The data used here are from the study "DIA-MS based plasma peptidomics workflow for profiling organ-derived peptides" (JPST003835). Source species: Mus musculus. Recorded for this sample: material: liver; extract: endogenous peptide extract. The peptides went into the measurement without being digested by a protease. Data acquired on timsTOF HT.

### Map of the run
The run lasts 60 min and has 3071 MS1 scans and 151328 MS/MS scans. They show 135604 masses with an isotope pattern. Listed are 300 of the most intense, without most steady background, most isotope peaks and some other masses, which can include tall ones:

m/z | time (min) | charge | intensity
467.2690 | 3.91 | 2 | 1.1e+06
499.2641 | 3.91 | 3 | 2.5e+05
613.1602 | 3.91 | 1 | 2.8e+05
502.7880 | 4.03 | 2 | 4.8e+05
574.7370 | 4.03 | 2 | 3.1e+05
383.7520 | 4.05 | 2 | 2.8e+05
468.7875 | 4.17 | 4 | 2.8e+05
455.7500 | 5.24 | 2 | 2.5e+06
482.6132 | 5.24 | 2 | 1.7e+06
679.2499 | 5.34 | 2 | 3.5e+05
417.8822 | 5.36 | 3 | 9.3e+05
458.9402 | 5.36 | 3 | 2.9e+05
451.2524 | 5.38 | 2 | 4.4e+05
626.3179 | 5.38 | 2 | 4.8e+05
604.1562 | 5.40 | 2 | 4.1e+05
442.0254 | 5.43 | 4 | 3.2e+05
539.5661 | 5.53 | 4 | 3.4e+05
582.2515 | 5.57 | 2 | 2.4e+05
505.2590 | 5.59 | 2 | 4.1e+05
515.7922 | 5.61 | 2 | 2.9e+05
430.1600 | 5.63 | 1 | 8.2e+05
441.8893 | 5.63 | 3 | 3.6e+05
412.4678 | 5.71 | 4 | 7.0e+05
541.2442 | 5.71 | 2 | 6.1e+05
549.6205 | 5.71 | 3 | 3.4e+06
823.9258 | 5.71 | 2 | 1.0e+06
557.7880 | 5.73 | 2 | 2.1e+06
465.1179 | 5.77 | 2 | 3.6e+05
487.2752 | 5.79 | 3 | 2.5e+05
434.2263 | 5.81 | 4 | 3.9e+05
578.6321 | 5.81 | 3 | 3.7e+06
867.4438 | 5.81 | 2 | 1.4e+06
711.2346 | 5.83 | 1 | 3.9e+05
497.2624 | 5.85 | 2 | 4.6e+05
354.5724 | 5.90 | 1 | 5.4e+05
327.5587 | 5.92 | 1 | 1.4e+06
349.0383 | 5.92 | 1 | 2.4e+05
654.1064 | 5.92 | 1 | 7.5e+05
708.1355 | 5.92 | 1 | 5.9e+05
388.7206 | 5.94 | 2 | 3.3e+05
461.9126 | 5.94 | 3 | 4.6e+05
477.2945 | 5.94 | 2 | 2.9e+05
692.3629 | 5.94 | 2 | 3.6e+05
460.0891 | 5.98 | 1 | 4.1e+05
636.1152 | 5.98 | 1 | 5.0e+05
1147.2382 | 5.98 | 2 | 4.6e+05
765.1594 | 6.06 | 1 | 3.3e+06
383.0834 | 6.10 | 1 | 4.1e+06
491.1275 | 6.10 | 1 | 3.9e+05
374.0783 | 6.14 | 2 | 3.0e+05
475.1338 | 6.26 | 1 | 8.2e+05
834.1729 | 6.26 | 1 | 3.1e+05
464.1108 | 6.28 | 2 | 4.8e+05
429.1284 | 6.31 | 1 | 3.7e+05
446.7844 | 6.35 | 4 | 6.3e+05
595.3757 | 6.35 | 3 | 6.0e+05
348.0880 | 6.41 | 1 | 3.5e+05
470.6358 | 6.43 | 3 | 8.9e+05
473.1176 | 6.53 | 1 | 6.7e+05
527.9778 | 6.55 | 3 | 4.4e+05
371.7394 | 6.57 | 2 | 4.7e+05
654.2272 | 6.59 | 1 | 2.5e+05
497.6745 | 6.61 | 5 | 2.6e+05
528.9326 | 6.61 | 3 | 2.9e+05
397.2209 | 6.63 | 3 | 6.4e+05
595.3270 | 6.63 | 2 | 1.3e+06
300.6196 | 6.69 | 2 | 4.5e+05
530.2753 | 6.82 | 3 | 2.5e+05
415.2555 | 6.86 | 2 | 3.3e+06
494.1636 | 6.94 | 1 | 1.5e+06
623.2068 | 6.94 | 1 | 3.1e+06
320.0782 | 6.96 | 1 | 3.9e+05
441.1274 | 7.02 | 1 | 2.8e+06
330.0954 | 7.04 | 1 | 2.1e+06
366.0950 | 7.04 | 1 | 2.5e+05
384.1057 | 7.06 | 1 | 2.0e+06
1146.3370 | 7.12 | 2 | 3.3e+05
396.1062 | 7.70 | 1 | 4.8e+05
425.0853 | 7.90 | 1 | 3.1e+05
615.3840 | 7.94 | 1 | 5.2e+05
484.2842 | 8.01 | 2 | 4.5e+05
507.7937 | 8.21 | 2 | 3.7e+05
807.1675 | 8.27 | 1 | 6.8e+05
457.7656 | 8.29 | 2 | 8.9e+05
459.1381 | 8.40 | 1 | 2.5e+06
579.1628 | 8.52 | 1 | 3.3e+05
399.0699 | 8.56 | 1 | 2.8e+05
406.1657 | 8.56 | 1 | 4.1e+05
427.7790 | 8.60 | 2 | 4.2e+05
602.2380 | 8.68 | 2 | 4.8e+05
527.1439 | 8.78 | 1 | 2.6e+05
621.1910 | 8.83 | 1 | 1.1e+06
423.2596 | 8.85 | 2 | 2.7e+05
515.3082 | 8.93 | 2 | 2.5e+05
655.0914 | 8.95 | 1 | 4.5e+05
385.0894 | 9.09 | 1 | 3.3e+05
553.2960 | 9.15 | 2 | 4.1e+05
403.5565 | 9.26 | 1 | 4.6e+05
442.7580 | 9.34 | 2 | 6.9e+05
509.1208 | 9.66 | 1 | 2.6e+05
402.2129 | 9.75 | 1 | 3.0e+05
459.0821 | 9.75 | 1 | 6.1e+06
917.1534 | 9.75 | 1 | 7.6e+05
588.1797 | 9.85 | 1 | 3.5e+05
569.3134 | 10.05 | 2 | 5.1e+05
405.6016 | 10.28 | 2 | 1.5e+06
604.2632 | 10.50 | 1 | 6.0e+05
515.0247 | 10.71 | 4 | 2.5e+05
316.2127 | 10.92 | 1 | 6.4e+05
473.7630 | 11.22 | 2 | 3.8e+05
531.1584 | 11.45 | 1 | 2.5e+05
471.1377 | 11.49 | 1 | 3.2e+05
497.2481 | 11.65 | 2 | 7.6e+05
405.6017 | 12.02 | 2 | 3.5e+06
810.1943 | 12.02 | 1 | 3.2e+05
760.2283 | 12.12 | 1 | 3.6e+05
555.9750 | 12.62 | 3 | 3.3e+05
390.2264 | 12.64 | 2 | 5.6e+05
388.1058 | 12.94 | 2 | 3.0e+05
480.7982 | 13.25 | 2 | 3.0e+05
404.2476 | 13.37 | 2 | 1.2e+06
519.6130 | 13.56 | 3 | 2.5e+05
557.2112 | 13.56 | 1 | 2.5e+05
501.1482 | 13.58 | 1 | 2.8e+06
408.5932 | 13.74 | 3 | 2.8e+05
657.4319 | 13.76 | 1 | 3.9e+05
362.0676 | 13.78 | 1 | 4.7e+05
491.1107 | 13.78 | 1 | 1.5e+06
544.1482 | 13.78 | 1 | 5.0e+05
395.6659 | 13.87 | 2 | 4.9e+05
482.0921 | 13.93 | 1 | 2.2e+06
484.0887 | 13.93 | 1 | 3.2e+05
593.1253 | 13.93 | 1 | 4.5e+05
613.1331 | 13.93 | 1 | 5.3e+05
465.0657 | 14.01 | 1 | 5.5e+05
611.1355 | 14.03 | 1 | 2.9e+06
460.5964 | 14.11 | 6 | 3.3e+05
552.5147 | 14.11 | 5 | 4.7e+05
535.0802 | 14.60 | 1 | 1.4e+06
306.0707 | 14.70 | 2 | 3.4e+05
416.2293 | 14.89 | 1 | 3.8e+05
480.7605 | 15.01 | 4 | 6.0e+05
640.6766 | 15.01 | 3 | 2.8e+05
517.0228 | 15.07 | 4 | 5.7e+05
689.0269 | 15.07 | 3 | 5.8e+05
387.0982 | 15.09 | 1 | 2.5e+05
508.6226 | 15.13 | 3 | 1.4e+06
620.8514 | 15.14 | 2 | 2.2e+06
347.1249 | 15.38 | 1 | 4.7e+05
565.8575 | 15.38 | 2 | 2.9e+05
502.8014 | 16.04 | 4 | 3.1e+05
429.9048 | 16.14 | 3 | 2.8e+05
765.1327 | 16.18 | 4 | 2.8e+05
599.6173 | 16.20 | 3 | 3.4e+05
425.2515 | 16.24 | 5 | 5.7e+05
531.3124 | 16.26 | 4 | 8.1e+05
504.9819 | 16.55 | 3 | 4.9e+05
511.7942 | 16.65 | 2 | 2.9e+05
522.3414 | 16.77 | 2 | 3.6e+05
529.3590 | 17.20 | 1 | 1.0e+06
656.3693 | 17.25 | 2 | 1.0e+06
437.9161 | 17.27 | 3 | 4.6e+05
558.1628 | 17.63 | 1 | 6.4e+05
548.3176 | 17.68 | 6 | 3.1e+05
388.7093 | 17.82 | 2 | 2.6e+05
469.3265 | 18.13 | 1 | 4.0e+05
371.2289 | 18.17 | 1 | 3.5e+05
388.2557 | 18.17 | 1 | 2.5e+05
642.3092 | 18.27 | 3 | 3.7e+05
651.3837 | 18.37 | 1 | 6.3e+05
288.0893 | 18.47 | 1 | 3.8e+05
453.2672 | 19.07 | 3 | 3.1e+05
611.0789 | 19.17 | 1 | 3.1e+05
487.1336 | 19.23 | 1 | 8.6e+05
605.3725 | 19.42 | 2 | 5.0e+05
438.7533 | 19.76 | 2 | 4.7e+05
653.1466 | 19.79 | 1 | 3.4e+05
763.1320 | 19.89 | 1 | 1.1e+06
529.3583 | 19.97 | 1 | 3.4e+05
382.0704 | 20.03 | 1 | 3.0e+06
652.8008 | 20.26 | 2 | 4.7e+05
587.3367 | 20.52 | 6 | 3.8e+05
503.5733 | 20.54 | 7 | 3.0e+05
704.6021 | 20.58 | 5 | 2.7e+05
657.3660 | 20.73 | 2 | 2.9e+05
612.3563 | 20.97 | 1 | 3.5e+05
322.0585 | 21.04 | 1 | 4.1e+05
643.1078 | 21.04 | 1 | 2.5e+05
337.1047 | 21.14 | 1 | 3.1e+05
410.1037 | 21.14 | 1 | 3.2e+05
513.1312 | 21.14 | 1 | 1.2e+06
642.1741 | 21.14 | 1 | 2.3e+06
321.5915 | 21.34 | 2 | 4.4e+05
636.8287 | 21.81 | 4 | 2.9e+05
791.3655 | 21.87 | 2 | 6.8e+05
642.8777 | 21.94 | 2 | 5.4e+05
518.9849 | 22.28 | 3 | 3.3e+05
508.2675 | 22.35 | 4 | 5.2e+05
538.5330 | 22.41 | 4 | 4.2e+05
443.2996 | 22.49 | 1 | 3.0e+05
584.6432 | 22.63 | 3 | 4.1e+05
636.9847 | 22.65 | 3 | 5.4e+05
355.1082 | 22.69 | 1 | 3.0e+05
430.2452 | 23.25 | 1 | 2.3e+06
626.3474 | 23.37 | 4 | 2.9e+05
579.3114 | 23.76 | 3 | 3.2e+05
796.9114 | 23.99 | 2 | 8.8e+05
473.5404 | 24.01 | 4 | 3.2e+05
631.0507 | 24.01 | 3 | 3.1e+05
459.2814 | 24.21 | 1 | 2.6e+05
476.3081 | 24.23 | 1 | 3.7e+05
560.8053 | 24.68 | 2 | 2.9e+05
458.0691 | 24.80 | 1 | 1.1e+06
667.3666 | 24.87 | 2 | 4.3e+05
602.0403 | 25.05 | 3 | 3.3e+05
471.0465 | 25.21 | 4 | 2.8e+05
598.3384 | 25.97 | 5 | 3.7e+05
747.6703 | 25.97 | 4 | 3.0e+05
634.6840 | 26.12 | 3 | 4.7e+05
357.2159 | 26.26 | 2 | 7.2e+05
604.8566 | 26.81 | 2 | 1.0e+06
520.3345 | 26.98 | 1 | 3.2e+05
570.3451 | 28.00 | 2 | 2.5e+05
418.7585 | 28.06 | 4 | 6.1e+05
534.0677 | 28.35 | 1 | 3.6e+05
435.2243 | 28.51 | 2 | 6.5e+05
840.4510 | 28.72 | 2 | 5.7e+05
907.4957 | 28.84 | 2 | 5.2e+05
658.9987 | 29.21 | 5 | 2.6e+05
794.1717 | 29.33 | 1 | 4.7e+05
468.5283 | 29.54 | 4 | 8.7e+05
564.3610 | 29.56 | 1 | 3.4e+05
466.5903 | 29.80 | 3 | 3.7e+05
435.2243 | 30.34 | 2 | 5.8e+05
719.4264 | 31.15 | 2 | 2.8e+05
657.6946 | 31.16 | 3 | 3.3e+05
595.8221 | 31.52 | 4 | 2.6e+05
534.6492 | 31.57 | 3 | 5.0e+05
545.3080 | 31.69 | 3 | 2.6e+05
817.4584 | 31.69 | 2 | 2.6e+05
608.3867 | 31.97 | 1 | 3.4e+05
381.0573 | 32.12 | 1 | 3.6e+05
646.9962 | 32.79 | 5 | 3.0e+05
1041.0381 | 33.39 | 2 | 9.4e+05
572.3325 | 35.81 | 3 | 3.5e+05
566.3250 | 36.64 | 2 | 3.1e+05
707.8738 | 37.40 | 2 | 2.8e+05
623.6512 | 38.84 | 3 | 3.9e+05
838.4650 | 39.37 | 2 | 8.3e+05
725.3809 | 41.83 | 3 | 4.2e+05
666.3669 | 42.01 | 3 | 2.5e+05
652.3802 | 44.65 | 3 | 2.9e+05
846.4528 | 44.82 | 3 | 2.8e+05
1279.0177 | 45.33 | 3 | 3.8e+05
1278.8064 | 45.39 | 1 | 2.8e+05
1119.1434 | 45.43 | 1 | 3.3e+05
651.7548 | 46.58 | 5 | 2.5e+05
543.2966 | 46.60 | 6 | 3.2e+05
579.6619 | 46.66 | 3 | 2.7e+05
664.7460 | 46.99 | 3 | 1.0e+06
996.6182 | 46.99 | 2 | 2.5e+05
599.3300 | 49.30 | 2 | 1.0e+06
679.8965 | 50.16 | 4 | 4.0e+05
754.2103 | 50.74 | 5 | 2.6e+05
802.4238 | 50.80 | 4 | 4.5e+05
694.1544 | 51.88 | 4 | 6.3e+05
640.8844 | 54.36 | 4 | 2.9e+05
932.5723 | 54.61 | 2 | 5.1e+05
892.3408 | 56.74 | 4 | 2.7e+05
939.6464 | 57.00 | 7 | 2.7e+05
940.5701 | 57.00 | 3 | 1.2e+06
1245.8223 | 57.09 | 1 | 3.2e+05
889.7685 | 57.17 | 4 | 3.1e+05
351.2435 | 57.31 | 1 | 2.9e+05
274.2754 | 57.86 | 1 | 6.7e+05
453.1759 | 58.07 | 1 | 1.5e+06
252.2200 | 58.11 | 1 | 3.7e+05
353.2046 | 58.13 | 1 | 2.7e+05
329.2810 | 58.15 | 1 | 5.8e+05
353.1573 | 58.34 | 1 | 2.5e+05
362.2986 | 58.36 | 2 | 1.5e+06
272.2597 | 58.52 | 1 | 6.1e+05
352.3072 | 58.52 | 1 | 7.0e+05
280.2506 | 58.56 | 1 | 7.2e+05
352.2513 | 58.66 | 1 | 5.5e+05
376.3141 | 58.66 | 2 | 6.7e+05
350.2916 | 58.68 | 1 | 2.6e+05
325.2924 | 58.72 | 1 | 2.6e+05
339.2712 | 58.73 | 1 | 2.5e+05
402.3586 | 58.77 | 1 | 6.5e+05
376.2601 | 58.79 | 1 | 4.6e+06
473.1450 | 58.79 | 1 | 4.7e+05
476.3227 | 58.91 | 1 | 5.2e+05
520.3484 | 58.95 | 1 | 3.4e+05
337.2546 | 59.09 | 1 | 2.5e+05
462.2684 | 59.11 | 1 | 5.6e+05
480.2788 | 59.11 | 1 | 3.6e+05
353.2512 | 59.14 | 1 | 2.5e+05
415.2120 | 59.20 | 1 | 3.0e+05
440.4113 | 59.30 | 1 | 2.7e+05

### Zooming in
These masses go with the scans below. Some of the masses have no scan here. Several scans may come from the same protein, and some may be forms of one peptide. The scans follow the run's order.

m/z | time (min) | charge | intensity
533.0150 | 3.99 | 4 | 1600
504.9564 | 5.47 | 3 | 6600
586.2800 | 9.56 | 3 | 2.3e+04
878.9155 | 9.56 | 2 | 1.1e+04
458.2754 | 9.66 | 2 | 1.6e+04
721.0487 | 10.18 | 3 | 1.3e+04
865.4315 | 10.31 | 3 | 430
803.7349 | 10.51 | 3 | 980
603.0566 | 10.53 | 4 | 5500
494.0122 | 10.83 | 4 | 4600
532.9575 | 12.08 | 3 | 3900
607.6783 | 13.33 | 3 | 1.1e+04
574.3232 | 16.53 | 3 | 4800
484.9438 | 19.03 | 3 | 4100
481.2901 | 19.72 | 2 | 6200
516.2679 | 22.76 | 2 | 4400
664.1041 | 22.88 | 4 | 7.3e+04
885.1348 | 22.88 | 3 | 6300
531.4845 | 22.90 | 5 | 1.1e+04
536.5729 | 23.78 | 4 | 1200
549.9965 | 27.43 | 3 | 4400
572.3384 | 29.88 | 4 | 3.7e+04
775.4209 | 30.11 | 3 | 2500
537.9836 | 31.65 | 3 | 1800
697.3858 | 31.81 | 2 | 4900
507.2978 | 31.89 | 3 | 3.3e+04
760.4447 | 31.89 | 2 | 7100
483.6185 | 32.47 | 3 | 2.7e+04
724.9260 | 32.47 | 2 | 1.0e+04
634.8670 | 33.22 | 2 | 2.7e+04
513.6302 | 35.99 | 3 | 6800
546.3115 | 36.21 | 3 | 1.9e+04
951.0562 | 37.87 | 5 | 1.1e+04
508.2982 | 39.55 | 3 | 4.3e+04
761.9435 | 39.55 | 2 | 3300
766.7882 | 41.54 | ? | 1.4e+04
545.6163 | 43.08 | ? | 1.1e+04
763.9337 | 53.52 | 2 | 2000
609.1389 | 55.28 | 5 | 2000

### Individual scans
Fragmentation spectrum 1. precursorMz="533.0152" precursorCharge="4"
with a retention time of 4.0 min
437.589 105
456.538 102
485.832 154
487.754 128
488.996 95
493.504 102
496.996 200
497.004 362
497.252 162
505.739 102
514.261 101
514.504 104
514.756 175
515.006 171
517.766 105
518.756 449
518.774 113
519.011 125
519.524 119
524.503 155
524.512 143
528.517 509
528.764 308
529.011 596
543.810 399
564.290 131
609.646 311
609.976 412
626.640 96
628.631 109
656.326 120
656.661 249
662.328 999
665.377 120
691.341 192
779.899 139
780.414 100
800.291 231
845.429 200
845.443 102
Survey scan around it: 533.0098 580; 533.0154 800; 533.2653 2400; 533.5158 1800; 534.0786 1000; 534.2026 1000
Fragment matches: y9++ = 543.810; y11++ +KD = 665.377; y13++ +ND = 779.899; y14++ +M = 845.429; y15+++ +H = 609.646; y17+++ +GT = 662.328; y17++++ = 496.996; y18+++ +S = 691.341; y18++++ = 518.756; b8+ = 800.291; parent-H2O++++ = 528.517; parent-NH3++++ = 528.764; y18++++ M+1 = 519.011; parent-NH3++++ M+1 = 529.011; y15+++ M+1 = 609.976
Top hit: GSGTHMNDKDKNVRQRNAT, 90%
Protein: Basigin (Bsg, P18572)

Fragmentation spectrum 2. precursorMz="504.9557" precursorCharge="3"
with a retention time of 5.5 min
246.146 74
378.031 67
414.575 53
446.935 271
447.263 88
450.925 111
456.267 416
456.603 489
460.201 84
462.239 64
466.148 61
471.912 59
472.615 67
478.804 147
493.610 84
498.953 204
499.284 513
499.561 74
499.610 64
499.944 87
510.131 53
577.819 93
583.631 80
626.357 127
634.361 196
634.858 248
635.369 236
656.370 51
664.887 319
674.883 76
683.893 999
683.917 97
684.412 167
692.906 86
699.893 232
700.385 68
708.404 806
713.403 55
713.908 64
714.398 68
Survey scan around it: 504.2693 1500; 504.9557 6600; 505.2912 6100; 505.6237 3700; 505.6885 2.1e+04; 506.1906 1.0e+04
Fragment matches: y2+ +VQ = 246.146; y8++ = 478.804; y11++ +EKD = 664.887; y12++ +S = 708.404; b10++ = 577.819; b11++ +L = 634.361; b12++ +V = 683.893; y11-NH3++ = 656.370; y12-NH3++ = 699.893; parent-H2O+++ = 498.953; parent-NH3+++ = 499.284; b11++ M+1 = 634.858
Top hit: PSEKDRAKKNLVQ, 99%
Protein: Aquaporin-9 (Aqp9, Q9JJJ3)

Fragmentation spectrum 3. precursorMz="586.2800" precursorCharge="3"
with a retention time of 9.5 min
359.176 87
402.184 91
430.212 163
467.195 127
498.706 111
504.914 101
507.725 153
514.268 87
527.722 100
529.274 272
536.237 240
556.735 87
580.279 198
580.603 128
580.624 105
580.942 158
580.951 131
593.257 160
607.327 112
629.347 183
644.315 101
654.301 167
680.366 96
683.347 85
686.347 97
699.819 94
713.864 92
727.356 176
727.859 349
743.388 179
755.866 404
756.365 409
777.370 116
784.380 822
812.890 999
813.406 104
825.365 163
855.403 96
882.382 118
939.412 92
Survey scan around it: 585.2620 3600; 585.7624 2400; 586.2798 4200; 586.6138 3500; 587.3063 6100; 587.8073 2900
Fragment matches: y5+ = 467.195; y11++ = 507.725; y12++ +G = 536.237; y14++ +GG = 593.257; y17++ +AAA = 699.819; b7+ = 629.347; b9+ +GG = 743.388; b16++ = 727.356; b17++ +G = 755.866; b18++ +G = 784.380; b19++ +G = 812.890; y12-NH3++ = 527.722; parent-H2O+++ = 580.279; parent-NH3+++ = 580.603; parent-NH3+++ M+1 = 580.942; b17++ M+1 = 756.365
Top hit: VKMAAAGGGGGGGRYYGGGN, 99%
Protein: Heterogeneous nuclear ribonucleoprotein L (Hnrnpl, Q8R081)

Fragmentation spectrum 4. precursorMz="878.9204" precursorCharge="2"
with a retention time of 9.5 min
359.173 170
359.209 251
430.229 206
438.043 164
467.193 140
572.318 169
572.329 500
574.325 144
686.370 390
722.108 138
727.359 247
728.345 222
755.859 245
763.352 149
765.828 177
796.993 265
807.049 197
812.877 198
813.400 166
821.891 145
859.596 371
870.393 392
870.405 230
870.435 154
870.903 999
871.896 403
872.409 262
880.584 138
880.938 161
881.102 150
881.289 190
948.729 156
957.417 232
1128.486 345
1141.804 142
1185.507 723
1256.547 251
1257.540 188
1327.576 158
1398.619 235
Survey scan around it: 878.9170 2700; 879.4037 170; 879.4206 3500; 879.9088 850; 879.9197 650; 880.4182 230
Same neutral mass as scan 3, in a different charge state and at about the same time. The peaks in common include that scan's b16++, b17++, b19++ and y5+.
Fragment matches: y5+ = 467.193; y10+ = 957.417; y13+ +GGG = 1128.486; y14+ +G = 1185.507; y15+ +A = 1256.547; y16+ +A = 1327.576; y17+ +A = 1398.619; b3+ +VKM = 359.209; b6+ +AAA = 572.318; b8+ +GG = 686.370; b16++ = 727.359; b17++ +G = 755.859; b19++ +GG = 812.877; parent-NH3++ = 870.405; y15+ M+1 = 1257.540
Top hit: VKMAAAGGGGGGGRYYGGGN, 99%
Protein: Heterogeneous nuclear ribonucleoprotein L (Hnrnpl, Q8R081)

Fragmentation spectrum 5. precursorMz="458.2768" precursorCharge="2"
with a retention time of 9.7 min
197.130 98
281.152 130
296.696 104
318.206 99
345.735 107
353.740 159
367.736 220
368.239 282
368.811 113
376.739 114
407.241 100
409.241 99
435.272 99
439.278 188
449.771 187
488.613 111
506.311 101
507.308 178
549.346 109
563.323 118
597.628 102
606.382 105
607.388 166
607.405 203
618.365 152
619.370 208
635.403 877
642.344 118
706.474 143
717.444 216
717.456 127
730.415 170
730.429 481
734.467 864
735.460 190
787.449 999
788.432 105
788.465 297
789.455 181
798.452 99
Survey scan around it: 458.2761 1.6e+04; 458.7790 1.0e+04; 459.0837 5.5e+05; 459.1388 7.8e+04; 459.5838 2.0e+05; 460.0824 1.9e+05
Fragment matches: y2+ +VY = 281.152; y6+ = 730.429; y7+ +G = 787.449; b4+ = 439.278; b6+ +PV = 635.403; b6++ = 318.206; b7+ +V = 734.467; b7++ = 367.736; b6-NH3+ = 618.365; b7-NH3+ = 717.444; a6+ = 607.405; a7+ = 706.474; PV internal = 197.130
Top hit: KGPRPVVY, 99%
Protein: Lysosomal acid lipase/cholesteryl ester hydrolase (Lipa, Q9Z0M5)

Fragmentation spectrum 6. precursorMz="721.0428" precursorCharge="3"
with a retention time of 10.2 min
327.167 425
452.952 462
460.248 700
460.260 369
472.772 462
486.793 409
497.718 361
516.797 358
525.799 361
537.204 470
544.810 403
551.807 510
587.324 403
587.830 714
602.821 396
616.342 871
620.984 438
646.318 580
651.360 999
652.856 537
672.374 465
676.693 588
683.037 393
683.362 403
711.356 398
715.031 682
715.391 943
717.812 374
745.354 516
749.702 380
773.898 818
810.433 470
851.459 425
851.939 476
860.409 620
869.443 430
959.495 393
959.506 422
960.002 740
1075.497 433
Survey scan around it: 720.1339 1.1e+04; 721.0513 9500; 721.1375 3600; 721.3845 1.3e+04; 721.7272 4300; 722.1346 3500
Fragment matches: y4+ = 460.248; y6+ +GV = 616.342; y8+ +DE = 860.409; y10+ +SQ = 1075.497; y18++ = 959.495; b6+ = 672.374; b11++ = 587.324; b12++ +Q = 651.360; parent-H2O+++ = 715.031; y18++ M+1 = 960.002
Top hit: DKGDKKTITVSQDEGVRPST, 90%
Protein: 3-ketoacyl-CoA thiolase B, peroxisomal (Acaa1b, Q8VCH0) (or a close relative)

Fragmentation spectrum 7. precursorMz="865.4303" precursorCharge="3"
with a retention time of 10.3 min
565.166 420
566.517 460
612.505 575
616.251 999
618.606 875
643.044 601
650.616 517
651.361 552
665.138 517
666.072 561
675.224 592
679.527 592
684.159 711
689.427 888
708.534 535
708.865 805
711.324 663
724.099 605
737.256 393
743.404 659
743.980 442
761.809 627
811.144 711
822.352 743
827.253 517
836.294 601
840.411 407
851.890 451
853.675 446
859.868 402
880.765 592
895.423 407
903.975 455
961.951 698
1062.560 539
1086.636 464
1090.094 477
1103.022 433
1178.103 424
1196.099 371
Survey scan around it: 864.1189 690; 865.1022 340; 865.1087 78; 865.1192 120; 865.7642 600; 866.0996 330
Fragment matches: y13++ = 711.324; y18++ = 961.951; b10+ = 1086.636; b12++ +SQ = 651.361; b13++ +D = 708.865; b22++ = 1196.099
Top hit: DKGDKKTITVSQDEGVRPSTTM(ox)QG, 90%
Protein: 3-ketoacyl-CoA thiolase B, peroxisomal (Acaa1b, Q8VCH0) (or a close relative)

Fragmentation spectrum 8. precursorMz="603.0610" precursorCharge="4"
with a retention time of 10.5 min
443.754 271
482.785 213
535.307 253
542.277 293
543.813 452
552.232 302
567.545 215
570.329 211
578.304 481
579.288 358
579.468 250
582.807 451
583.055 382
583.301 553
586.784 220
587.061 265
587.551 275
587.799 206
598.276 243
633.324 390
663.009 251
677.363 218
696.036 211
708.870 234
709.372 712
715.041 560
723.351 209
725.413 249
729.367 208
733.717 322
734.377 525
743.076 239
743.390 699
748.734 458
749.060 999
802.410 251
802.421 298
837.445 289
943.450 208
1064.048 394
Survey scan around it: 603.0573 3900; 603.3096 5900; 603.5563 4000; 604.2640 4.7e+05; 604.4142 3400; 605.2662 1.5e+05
Fragment matches: y5+ = 552.232; y20++++ = 542.277; b8++ = 443.754; b10++ +TV = 543.813; b13++ +SQD = 708.870; b20+++ = 715.041; b10-NH3++ = 535.307
Top hit: DKGDKKTITVSQDEGVRPSTTM(ox), 90%
Protein: 3-ketoacyl-CoA thiolase B, peroxisomal (Acaa1b, Q8VCH0) (or a close relative)

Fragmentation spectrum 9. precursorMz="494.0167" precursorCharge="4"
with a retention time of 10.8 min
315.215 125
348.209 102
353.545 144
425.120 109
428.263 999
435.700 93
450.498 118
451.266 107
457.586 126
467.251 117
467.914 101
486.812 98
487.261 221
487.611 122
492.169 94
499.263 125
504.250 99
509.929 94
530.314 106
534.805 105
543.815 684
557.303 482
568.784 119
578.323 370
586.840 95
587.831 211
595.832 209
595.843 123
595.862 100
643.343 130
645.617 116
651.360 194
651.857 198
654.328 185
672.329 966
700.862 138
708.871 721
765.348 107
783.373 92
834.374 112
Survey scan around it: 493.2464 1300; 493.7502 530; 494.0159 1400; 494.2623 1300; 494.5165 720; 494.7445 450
Compared with scan 6, this peptide measures about 188.07 Da lighter. Shared peaks include scan 6's b12++. Shifted by that mass: that scan's y6+ to 428.263 (y4+ here), y8+ to 672.329 (y6+ here).
Fragment matches: y4+ = 428.263; y5+ +E = 557.303; y6+ +D = 672.329; b10++ = 543.815; b12++ +SQ = 651.360; b13++ +D = 708.871; y6-H2O+ = 654.328; y7-NH3+ = 783.373; y8-NH3++ = 435.700; b10-H2O++ = 534.805; b11-H2O++ = 578.323; b12++ M+1 = 651.857
Top hit: DKGDKKTITVSQDEGVRP, 60% or something unlisted, 40%
Protein: 3-ketoacyl-CoA thiolase B, peroxisomal (Acaa1b, Q8VCH0) (or a close relative), if the peptide is right

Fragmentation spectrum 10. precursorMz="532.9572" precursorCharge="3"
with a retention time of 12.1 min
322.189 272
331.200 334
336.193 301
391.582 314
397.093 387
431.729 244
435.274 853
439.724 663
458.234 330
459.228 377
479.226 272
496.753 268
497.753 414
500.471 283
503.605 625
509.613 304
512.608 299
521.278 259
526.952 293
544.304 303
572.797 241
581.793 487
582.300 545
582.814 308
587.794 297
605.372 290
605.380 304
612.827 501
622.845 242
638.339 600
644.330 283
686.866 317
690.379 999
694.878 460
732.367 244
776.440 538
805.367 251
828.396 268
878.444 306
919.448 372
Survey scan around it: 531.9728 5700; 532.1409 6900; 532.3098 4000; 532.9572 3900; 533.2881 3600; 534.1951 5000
Fragment matches: y6+ = 690.379; y8+ +GM = 878.444; y8++ = 439.724; y9++ +N = 496.753; y11++ +VA = 581.793; y12++ +I = 638.339; y13++ +L = 694.878; b3+ +AHL = 322.189; b4+ +I = 435.274; b6+ +VA = 605.380; b8+ +NG = 776.440; y11-H2O++ = 572.797; parent-H2O+++ = 526.952
Top hit: AHLIVANGMTDKKAQ, 99%
Protein: Very long chain fatty acid elongase 2 (Elovl2, Q9JLJ4)

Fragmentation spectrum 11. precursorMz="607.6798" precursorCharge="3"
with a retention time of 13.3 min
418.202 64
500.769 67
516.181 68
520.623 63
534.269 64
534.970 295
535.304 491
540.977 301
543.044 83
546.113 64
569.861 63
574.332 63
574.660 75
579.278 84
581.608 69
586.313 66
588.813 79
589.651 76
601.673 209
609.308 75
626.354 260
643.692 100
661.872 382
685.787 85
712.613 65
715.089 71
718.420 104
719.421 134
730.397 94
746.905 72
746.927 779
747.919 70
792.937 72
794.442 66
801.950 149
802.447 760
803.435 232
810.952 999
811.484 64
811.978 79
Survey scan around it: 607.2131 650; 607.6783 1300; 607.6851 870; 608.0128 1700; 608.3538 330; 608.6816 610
Fragment matches: y10++ = 626.354; y11++ +A = 661.872; y12++ +I = 718.420; y13++ +G = 746.927; y14++ +Q = 810.952; y14-H2O++ = 801.950; y14-NH3++ = 802.447; parent-H2O+++ = 601.673
Top hit: TVQGIADDYDKKKLVK, 90%
Protein: Eukaryotic translation initiation factor 1b (Eif1b, Q9CXU9) (or a close relative)

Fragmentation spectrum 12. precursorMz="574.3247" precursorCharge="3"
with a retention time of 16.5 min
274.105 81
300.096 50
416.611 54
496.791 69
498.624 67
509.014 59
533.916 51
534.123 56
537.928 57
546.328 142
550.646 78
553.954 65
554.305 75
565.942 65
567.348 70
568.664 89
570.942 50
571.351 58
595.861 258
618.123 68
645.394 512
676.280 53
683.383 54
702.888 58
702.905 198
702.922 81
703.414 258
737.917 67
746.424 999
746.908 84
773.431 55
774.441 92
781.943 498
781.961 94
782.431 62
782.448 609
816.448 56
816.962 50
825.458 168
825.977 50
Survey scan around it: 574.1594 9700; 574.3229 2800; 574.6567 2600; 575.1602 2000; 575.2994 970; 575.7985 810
Fragment matches: y9++ = 496.791; y10++ +V = 546.328; y11++ +V = 595.861; y12++ +V = 645.394; y13++ +D = 702.905; y14++ +S = 746.424; y15++ +A = 781.943; y16++ +S = 825.458; y14-NH3++ = 737.917; y15-NH3++ = 773.431; y16-H2O++ = 816.448; ASD internal = 274.105; y13++ M+1 = 703.414; y15++ M+1 = 782.448
Top hit: ASASDVVVVHGRRTPIG, 99%
Protein: 3-ketoacyl-CoA thiolase B, peroxisomal (Acaa1b, Q8VCH0) (or a close relative)

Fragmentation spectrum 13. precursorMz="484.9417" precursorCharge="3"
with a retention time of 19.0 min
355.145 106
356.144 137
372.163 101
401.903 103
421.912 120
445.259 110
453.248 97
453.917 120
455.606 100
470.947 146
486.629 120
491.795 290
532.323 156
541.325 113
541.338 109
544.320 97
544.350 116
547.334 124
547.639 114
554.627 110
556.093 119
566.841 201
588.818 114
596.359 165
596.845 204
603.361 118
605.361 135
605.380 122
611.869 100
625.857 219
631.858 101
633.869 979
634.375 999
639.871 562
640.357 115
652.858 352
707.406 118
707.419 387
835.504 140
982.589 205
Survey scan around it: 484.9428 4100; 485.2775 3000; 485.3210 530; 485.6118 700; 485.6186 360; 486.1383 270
Fragment matches: y4+ = 544.350; y5+ +Y = 707.419; y6+ +K = 835.504; y7+ +F = 982.589; y7++ = 491.795; y8++ +V = 541.325; y9++ +Q = 605.361; y10++ +G = 633.869; b3+ +WGQ = 372.163; y9-NH3++ = 596.845; b3-NH3+ = 355.145; b9-NH3++ = 588.818; y10++ M+1 = 634.375
Top hit: WGQVFKYRKLQ, 99%
Protein: Lysosomal acid lipase/cholesteryl ester hydrolase (Lipa, Q9Z0M5)

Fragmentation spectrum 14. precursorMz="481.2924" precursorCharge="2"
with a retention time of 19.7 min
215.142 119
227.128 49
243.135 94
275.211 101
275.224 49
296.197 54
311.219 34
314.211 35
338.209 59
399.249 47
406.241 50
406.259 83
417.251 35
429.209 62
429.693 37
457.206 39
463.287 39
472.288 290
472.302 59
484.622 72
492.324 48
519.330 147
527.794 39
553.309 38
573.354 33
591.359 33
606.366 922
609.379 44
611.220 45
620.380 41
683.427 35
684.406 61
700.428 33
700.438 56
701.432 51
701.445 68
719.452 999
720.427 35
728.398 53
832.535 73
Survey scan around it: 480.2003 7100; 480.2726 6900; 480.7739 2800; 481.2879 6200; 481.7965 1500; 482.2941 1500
Fragment matches: y2+ +KK = 275.211; y4+ +LM = 519.330; y5+ +S = 606.366; y6+ +I = 719.452; y7+ +I = 832.535; b2+ +EI = 243.135; b3-H2O+ = 338.209; a2+ = 215.142; parent-H2O++ = 472.288; IIS-H2O internal = 296.197; IIS internal = 314.211
Top hit: EIISLMKK, 99%
Protein: Lysosomal acid lipase/cholesteryl ester hydrolase (Lipa, Q9Z0M5)

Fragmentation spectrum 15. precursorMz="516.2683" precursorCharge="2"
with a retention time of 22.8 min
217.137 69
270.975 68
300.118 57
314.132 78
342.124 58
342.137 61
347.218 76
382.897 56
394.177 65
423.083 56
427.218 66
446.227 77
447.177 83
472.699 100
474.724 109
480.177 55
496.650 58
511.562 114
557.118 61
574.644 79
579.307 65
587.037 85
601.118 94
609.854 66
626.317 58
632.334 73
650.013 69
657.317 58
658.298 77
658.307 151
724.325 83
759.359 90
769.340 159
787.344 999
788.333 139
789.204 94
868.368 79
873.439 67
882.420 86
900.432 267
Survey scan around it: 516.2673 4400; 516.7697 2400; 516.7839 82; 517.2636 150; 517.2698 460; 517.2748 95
Fragment matches: b4+ = 446.227; b6+ +PD = 658.307; b7+ +E = 787.344; b7++ = 394.177; b8+ +L = 900.432; b7-H2O+ = 769.340; b8-H2O+ = 882.420; TPD internal = 314.132
Top hit: KDTTPDELL, 98%
Protein: 3-ketoacyl-CoA thiolase B, peroxisomal (Acaa1b, Q8VCH0)

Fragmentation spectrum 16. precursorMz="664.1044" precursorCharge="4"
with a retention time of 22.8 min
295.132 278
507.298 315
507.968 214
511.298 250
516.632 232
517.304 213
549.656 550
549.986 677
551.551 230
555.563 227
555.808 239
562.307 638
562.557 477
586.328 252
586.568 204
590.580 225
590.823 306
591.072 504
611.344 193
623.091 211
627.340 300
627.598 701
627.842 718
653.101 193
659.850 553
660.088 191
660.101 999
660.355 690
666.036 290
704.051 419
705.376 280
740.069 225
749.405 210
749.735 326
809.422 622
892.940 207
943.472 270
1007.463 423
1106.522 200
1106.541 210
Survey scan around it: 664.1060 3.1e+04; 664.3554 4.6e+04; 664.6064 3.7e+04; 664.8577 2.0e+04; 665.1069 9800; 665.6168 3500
Fragment matches: y2+ +FE = 295.132; y8+ = 1007.463; y9+ +V = 1106.522; y15++ = 892.940; y16++ +T = 943.472; y21+++ = 809.422; b14+++ = 516.632; b15+++ +V = 549.656; b17+++ +NA = 611.344; b20+++ +YNH = 749.405; parent-NH3++++ = 659.850; b15+++ M+1 = 549.986; parent-NH3++++ M+1 = 660.101; parent-NH3++++ M+2 = 660.355; b20+++ M+1 = 749.735
Top hit: NIKNVAKTANKDHLVNAYNHLFE, 90%
Protein: Peptidyl-prolyl cis-trans isomerase FKBP3 (Fkbp3, Q62446)

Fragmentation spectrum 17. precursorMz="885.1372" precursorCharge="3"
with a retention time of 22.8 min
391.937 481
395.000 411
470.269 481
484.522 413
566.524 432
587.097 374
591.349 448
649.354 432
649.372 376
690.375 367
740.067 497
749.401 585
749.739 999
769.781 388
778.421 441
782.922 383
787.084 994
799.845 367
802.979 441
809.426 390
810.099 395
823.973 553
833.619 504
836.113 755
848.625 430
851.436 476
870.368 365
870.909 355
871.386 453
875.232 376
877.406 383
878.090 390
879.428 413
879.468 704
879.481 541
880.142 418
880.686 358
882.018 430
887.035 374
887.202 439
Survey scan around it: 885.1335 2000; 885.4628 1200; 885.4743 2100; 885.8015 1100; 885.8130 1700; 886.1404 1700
Fragment matches: y21+++ = 809.426; b4+ = 470.269; b12++ = 649.372; b15++ +HLV = 823.973; parent-NH3+++ = 879.468
Top hit: NIKNVAKTANKDHLVNAYNHLFE, 60% or something unlisted, 40%
Protein: Peptidyl-prolyl cis-trans isomerase FKBP3 (Fkbp3, Q62446), if the peptide is right

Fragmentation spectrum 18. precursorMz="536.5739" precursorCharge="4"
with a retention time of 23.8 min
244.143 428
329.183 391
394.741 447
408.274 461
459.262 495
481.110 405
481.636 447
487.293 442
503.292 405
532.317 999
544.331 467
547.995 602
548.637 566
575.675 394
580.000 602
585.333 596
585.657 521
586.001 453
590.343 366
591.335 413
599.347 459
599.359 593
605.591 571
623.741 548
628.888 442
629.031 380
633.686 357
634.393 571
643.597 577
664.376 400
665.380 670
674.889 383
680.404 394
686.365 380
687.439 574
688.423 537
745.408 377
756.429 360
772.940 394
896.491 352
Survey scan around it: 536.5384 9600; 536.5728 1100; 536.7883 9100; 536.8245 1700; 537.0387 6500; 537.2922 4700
Fragment matches: y6+ = 687.439; y7++ +K = 408.274; y14+++ = 544.331; b7+ = 756.429; b11++ = 599.347; b11-H2O++ = 590.343; parent-NH3++++ = 532.317
Top hit: SGRLVKDKEALMKSVQLLK, 80% or something unlisted, 20%
Protein: Myb-binding protein 1A (Mybbp1a, Q7TPV4), if the peptide is right

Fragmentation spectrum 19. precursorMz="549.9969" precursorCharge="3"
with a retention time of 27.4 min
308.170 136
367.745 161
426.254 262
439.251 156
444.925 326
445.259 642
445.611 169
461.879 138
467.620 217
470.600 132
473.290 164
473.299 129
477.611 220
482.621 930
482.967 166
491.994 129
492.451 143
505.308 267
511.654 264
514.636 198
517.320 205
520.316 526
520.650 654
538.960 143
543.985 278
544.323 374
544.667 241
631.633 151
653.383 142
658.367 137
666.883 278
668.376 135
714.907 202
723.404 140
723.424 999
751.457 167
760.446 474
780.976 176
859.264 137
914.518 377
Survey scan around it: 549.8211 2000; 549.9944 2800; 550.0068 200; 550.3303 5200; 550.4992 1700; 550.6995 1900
Fragment matches: y7+ = 751.457; y8+ +Y = 914.518; y14++ = 760.446; b7++ = 367.745; b12++ = 666.883; b13++ +L = 723.424; b12-NH3++ = 658.367; b13-NH3++ = 714.907; parent-H2O+++ = 543.985; parent-NH3+++ = 544.323
Top hit: KGPRPVVYLQHGLLA, 90%
Protein: Lysosomal acid lipase/cholesteryl ester hydrolase (Lipa, Q9Z0M5)

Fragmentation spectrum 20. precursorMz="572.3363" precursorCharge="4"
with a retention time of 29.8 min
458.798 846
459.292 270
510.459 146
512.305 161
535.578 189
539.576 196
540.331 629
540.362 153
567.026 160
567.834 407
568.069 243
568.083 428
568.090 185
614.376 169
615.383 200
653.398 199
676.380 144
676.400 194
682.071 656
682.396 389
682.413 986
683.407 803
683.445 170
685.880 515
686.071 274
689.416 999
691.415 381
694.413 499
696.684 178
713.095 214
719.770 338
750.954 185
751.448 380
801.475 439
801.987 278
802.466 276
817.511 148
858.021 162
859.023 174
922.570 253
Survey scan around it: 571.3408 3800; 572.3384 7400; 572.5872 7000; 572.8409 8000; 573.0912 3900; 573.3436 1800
Fragment matches: y6+ = 689.416; y7+ +K = 817.511; y8++ +V = 458.798; y12++ = 694.413; y13++ +L = 750.954; y14++ +T = 801.475; y15++ +L = 858.021; y18+++ +SNK = 682.071; y19+++ +L = 719.770; b12++ = 685.880; b19+++ = 713.095; parent-H2O++++ = 567.834; parent-NH3++++ = 568.083; parent-H2O++++ M+1 = 568.090
Top hit: (ac)-SLSNKLTLDKLDVKGKRVVM, 99%
Protein: Phosphoglycerate kinase 1 (Pgk1, P09411)

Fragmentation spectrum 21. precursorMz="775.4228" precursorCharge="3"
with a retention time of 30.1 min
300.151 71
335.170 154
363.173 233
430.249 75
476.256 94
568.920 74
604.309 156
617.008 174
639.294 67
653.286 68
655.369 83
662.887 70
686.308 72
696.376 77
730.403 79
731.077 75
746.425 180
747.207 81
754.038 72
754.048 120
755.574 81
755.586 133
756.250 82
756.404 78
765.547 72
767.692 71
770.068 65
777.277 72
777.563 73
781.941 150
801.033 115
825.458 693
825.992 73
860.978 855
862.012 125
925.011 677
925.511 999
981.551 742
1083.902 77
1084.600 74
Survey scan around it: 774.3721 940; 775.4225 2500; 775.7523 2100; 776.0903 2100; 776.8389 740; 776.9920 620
Against scan 12, this peptide measures about 603.29 Da heavier. Shared peaks include that scan's y14++, y15++ and y16++.
Fragment matches: y14++ = 746.425; y15++ +A = 781.941; y16++ +S = 825.458; y17++ +A = 860.978; y18++ +Q = 925.011; y19++ +L = 981.551; b5+ = 476.256; b6+ +Q = 604.309; y18++ M+1 = 925.511
Top hit: SAGFLQASASDVVVVHGRRTPIG, 90%
Protein: 3-ketoacyl-CoA thiolase B, peroxisomal (Acaa1b, Q8VCH0)

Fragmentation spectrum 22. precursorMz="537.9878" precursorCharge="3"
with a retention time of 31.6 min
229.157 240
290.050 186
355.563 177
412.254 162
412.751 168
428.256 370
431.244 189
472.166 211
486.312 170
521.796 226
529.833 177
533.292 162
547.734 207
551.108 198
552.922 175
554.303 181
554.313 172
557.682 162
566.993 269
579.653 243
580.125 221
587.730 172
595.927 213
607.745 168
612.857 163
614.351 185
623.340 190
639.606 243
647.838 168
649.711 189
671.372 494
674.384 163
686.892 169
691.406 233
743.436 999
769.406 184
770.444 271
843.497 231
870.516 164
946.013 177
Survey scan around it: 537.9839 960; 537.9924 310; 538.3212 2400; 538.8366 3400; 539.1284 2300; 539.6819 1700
Fragment matches: y2+ +PL = 229.157; y7+ = 743.436; b4+ = 428.256; b7+ +GSV = 671.372; b8+ +V = 770.444; y8-H2O++ = 412.751; y13-NH3++ = 612.857; b6-H2O+ = 554.303
Top hit: EKLGGSVVVSLEGKPL, 80% or something unlisted, 20%
Protein: Cofilin-2 (Cfl2, P45591), if the peptide is right

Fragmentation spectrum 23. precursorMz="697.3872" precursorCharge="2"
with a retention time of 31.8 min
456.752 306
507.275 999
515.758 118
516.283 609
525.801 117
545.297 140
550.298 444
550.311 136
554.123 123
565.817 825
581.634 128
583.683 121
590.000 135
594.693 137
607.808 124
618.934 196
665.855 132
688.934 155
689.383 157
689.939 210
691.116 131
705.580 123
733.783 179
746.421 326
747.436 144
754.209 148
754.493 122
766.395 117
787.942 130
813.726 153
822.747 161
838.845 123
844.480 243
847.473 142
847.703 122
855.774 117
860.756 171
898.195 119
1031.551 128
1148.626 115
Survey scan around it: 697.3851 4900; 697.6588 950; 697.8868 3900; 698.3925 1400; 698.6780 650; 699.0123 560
Fragment matches: y7+ = 747.436; y8+ +P = 844.480; b5+ = 550.298; b7+ +PV = 746.421; b8+ +T = 847.473; b11+ +TTV = 1148.626; b10-H2O+ = 1031.551; b10-H2O++ = 516.283; b11-H2O++ = 565.817
Top hit: HAEIVPVTTTVLN, 90%
Protein: 3-ketoacyl-CoA thiolase B, peroxisomal (Acaa1b, Q8VCH0)

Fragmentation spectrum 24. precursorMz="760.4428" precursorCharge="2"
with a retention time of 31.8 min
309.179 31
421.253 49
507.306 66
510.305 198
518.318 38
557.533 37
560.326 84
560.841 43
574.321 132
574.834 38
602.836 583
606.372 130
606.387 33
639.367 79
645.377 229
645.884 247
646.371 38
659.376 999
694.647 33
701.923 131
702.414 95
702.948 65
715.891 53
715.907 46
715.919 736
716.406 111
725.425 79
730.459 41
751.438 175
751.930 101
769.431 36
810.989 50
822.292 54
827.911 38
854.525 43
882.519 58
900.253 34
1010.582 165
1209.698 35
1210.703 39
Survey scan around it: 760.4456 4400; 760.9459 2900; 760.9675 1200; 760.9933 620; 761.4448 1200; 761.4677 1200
Fragment matches: y5+ = 510.305; y7+ +LQ = 751.438; y11+ = 1209.698; b5+ = 507.306; b6+ +V = 606.372; b7+ +Y = 769.431; b8+ +L = 882.519; b9+ +Q = 1010.582; b10++ +H = 574.321; b11++ +G = 602.836; b12++ +L = 659.376; b13++ +L = 715.919; a8+ = 854.525; parent-NH3++ = 751.930; HGLL internal = 421.253; y11+ M+1 = 1210.703
Top hit: GPRPVVYLQHGLLA, 99%
Protein: Lysosomal acid lipase/cholesteryl ester hydrolase (Lipa, Q9Z0M5)

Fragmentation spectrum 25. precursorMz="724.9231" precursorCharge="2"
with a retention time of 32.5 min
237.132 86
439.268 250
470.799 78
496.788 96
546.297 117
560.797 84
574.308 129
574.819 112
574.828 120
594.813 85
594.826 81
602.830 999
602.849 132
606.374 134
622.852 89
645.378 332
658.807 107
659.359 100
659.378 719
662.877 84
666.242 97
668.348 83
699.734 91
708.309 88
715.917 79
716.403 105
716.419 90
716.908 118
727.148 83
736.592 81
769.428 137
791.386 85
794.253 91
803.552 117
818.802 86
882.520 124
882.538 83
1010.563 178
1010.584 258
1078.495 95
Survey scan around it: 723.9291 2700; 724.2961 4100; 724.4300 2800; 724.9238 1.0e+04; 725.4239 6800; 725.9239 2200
Relative to scan 24, the neutral mass is about 71.04 Da lighter. Recurring here: that scan's b6+, b7+, b8+, b9+, b11++ and b12++. Moved by the same mass: scan 24's y5+ to 439.268 (y4+ here).
Fragment matches: y4+ = 439.268; b6+ = 606.374; b7+ +Y = 769.428; b8+ +L = 882.520; b9+ +Q = 1010.584; b11++ +HG = 602.830; b12++ +L = 659.378; b9-H2O++ = 496.788; parent-H2O++ = 715.917; parent-NH3++ = 716.403; parent-H2O++ M+1 = 716.419; parent-NH3++ M+1 = 716.908
Top hit: GPRPVVYLQHGLL, 99%
Protein: Lysosomal acid lipase/cholesteryl ester hydrolase (Lipa, Q9Z0M5)

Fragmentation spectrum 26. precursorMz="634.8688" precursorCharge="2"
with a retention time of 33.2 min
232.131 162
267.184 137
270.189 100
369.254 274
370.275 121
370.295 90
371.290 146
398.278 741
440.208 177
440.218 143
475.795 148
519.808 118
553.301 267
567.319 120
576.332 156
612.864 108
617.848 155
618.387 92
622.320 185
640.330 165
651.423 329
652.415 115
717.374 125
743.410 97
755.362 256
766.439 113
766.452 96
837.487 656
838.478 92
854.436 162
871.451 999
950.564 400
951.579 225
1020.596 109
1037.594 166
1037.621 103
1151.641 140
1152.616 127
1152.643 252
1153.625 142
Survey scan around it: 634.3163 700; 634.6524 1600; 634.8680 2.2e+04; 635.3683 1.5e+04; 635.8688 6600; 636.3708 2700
Fragment matches: y2+ +NV = 232.131; y7+ = 717.374; y9+ +PG = 871.451; b4+ = 398.278; b7+ +PGV = 651.423; b8+ +D = 766.452; b9+ +A = 837.487; b10+ +L = 950.564; b10++ = 475.795; b11+ +S = 1037.594; b12+ +N = 1151.641; b12++ = 576.332; y9-NH3+ = 854.436; b3-H2O+ = 267.184; b12-H2O++ = 567.319; PGVDA internal = 440.218; PGVDAL internal = 553.301
Top hit: GKVLPGVDALSNV, 99%
Protein: Phosphoglycerate kinase 1 (Pgk1, P09411)

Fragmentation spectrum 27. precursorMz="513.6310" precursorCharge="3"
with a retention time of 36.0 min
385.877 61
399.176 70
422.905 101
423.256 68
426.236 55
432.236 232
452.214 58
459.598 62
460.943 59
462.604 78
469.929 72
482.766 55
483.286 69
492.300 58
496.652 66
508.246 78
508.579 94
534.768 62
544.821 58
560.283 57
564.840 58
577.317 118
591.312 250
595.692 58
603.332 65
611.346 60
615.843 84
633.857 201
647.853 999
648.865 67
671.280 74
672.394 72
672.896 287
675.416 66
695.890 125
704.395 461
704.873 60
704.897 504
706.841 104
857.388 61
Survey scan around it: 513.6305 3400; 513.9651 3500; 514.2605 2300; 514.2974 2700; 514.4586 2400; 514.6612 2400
Fragment matches: y11++ = 675.416; b5+ = 671.280; b8++ +QIR = 534.768; b9++ +I = 591.312; b10++ +L = 647.853; b11++ +L = 704.395; b11-NH3++ = 695.890; parent-CH4SO+++ = 492.300; b11++ M+1 = 704.897
Top hit: (ac)-M(ox)EHSKQIRILLL, 99%
Protein: Glycogen debranching enzyme (Agl, F8VPN4)

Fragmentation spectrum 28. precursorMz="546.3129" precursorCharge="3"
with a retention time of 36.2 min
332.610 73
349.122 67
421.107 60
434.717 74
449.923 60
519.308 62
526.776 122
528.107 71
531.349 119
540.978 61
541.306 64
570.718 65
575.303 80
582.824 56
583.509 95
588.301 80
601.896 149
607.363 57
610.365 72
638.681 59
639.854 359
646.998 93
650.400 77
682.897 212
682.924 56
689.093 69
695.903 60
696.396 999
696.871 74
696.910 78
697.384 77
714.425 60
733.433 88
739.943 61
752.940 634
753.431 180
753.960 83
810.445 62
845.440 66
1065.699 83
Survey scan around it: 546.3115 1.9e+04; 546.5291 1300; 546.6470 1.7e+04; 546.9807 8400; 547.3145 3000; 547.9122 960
Fragment matches: b8++ = 526.776; b10++ +IL = 639.854; b11++ +L = 696.396; b12++ +L = 752.940
Top hit: (ac)-MEHSKQIRILLLN, 90%
Protein: Glycogen debranching enzyme (Agl, F8VPN4)

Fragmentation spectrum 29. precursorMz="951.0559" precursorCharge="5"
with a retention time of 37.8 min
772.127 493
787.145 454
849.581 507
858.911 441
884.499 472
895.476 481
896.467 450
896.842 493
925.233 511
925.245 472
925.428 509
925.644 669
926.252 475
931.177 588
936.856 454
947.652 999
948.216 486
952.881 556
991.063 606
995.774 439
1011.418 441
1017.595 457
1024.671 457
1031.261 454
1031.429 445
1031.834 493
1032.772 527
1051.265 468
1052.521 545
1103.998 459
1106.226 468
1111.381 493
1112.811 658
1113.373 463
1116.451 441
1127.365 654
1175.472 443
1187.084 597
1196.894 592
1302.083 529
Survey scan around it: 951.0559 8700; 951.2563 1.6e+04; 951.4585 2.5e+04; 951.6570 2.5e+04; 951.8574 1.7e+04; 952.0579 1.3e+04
Fragment matches: -
Top hit: unknown

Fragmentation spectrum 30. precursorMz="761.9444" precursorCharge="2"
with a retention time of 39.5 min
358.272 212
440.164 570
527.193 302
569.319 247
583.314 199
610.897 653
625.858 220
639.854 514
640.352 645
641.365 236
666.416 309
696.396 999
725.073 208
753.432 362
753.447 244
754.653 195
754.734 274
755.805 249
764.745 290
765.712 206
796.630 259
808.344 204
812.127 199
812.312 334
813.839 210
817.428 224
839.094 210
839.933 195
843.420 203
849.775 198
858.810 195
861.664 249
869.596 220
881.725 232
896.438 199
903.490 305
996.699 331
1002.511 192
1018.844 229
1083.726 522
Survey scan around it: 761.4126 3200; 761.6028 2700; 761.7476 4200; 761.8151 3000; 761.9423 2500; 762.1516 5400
Against scan 27, the neutral mass is about 16.00 Da lighter. Shifted by that mass, divided by the ion's charge: scan 27's b9++ to 583.314, b10++ to 639.854, b11++ to 696.396.
Fragment matches: y3+ +LLL = 358.272; y8+ = 996.699; y9+ +S = 1083.726; y10++ +H = 610.897; b3+ +(ac)-MEH = 440.164; b4+ +S = 527.193; b7+ +KQI = 896.438; b9++ +RI = 583.314; b10++ +L = 639.854; b11++ +L = 696.396; y11-H2O++ = 666.416; parent-NH3++ = 753.432; b10++ M+1 = 640.352
Top hit: (ac)-MEHSKQIRILLL, 99%
Protein: Glycogen debranching enzyme (Agl, F8VPN4)

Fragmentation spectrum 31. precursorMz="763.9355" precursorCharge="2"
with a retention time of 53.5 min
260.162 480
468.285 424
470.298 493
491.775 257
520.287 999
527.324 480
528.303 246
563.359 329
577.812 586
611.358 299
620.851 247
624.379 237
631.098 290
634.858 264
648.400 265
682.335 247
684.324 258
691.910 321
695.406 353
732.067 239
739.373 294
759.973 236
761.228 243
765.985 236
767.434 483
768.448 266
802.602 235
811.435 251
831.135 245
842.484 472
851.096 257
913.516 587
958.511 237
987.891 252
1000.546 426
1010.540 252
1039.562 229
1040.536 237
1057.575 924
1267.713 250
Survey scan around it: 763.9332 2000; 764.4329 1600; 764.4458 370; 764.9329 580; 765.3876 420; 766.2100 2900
Fragment matches: y2+ +LQ = 260.162; y4+ +PL = 470.298; y5+ +G = 527.324; b5+ = 468.285; b7+ +LN = 695.406; b8+ +F = 842.484; b9+ +A = 913.516; b10+ +S = 1000.546; b11+ +G = 1057.575; b13+ +PL = 1267.713; b6-H2O+ = 563.359; b11-H2O+ = 1039.562; b11-NH3+ = 1040.536; PVLSLN internal = 624.379
Top hit: APVLSLNFASGPLLQ, 99%
Protein: Lysosomal acid lipase/cholesteryl ester hydrolase (Lipa, Q9Z0M5)

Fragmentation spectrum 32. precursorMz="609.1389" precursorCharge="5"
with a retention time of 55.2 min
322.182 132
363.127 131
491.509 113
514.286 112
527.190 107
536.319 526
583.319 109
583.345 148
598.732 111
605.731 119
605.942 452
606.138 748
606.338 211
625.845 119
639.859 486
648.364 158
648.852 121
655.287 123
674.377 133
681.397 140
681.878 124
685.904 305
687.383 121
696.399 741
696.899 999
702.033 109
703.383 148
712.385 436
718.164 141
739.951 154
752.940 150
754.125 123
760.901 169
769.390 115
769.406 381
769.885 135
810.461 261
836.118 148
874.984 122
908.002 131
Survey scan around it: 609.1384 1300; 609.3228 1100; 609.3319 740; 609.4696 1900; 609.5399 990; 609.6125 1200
Compared with scan 28, this peptide measures about 1404.74 Da heavier. Recurring here: that scan's b10++, b11++ and b12++.
Fragment matches: y2+ +FR = 322.182; y4+ +TL = 536.319; y11++ = 712.385; y12++ +N = 769.406; b4+ = 527.190; b5+ +K = 655.287; b9++ = 583.319; b10++ +L = 639.859; b11++ +L = 696.399; b12++ +L = 752.940; b20+++ = 836.118; y11-H2O++ = 703.383; y12-NH3++ = 760.901; b11-H2O++ = 687.383; parent-NH3^5 = 605.731; b11++ M+1 = 696.899
Top hit: (ac)-MEHSKQIRILLLNEMEKLEKTLFR, 90%
Protein: Glycogen debranching enzyme (Agl, F8VPN4)

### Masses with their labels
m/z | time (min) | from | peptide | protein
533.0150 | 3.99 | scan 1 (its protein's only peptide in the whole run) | GSGTHMNDKDKNVRQRNAT | Bsg (rests on one peptide)
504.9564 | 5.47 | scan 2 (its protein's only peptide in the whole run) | PSEKDRAKKNLVQ | Aqp9 (rests on one peptide)
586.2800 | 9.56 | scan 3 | VKMAAAGGGGGGGRYYGGGN | Hnrnpl
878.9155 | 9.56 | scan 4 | VKMAAAGGGGGGGRYYGGGN | Hnrnpl
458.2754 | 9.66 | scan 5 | KGPRPVVY | Lipa
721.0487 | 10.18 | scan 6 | DKGDKKTITVSQDEGVRPST | Acaa1b (or a close relative)
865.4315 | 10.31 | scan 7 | DKGDKKTITVSQDEGVRPSTTM(ox)QG | Acaa1b (or a close relative)
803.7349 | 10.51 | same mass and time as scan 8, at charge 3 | DKGDKKTITVSQDEGVRPSTTM(ox) | Acaa1b (or a close relative)
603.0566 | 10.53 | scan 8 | DKGDKKTITVSQDEGVRPSTTM(ox) | Acaa1b (or a close relative)
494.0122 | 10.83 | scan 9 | DKGDKKTITVSQDEGVRP (uncertain) | Acaa1b (or a close relative), if the peptide is right
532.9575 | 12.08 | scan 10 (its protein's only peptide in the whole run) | AHLIVANGMTDKKAQ | Elovl2 (rests on one peptide)
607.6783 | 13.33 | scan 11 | TVQGIADDYDKKKLVK | Eif1b (or a close relative)
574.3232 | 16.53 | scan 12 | ASASDVVVVHGRRTPIG | Acaa1b (or a close relative)
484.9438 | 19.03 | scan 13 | WGQVFKYRKLQ | Lipa
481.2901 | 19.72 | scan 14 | EIISLMKK | Lipa
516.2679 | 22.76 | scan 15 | KDTTPDELL | Acaa1b
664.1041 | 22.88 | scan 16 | NIKNVAKTANKDHLVNAYNHLFE | Fkbp3
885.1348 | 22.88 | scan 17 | NIKNVAKTANKDHLVNAYNHLFE (uncertain) | Fkbp3, if the peptide is right
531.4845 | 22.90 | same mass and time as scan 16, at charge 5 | NIKNVAKTANKDHLVNAYNHLFE | Fkbp3
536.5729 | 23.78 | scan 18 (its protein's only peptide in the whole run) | SGRLVKDKEALMKSVQLLK (uncertain) | Mybbp1a, if the peptide is right (rests on one peptide)
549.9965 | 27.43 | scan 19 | KGPRPVVYLQHGLLA | Lipa
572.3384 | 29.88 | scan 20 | (ac)-SLSNKLTLDKLDVKGKRVVM | Pgk1
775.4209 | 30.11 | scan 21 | SAGFLQASASDVVVVHGRRTPIG | Acaa1b
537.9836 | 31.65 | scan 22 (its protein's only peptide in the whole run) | EKLGGSVVVSLEGKPL (uncertain) | Cfl2, if the peptide is right (rests on one peptide)
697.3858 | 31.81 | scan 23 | HAEIVPVTTTVLN | Acaa1b
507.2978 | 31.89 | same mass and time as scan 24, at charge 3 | GPRPVVYLQHGLLA | Lipa
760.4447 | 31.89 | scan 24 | GPRPVVYLQHGLLA | Lipa
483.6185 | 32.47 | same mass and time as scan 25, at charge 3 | GPRPVVYLQHGLL | Lipa
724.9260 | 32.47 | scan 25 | GPRPVVYLQHGLL | Lipa
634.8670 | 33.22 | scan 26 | GKVLPGVDALSNV | Pgk1
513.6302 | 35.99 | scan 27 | (ac)-M(ox)EHSKQIRILLL | Agl
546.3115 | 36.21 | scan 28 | (ac)-MEHSKQIRILLLN | Agl
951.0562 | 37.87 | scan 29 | unlabelled | -
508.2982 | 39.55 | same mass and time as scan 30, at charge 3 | (ac)-MEHSKQIRILLL | Agl
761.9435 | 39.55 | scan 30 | (ac)-MEHSKQIRILLL | Agl
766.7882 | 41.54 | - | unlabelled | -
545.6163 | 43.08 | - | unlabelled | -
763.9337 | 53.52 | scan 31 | APVLSLNFASGPLLQ | Lipa
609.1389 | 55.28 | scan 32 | (ac)-MEHSKQIRILLLNEMEKLEKTLFR | Agl

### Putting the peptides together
- Scans 5, 13, 14, 19, 24, 25 and 31: 7 peptides of Lysosomal acid lipase/cholesteryl ester hydrolase (Lipa, Q9Z0M5). These scans cover residues 74-88, 199-213, 294-304 and 388-395 of its 397 residues.
- Scans 6, 7, 8, 12, 15, 21 and 23: 7 peptides of 3-ketoacyl-CoA thiolase B, peroxisomal (Acaa1b, Q8VCH0). These scans cover residues 27-49, 57-65 and 220-256 of its 424 residues. 4 of the peptides could also come from a close relative. Scan 9 may belong here too.
- Scans 20 and 26: 2 peptides of Phosphoglycerate kinase 1 (Pgk1, P09411). These scans cover residues 2-21 and 405-417 of its 417 residues.
- Scans 27, 28, 30 and 32: 3 peptides of Glycogen debranching enzyme (Agl, F8VPN4). These scans cover residues 1-24 of its 1532 residues.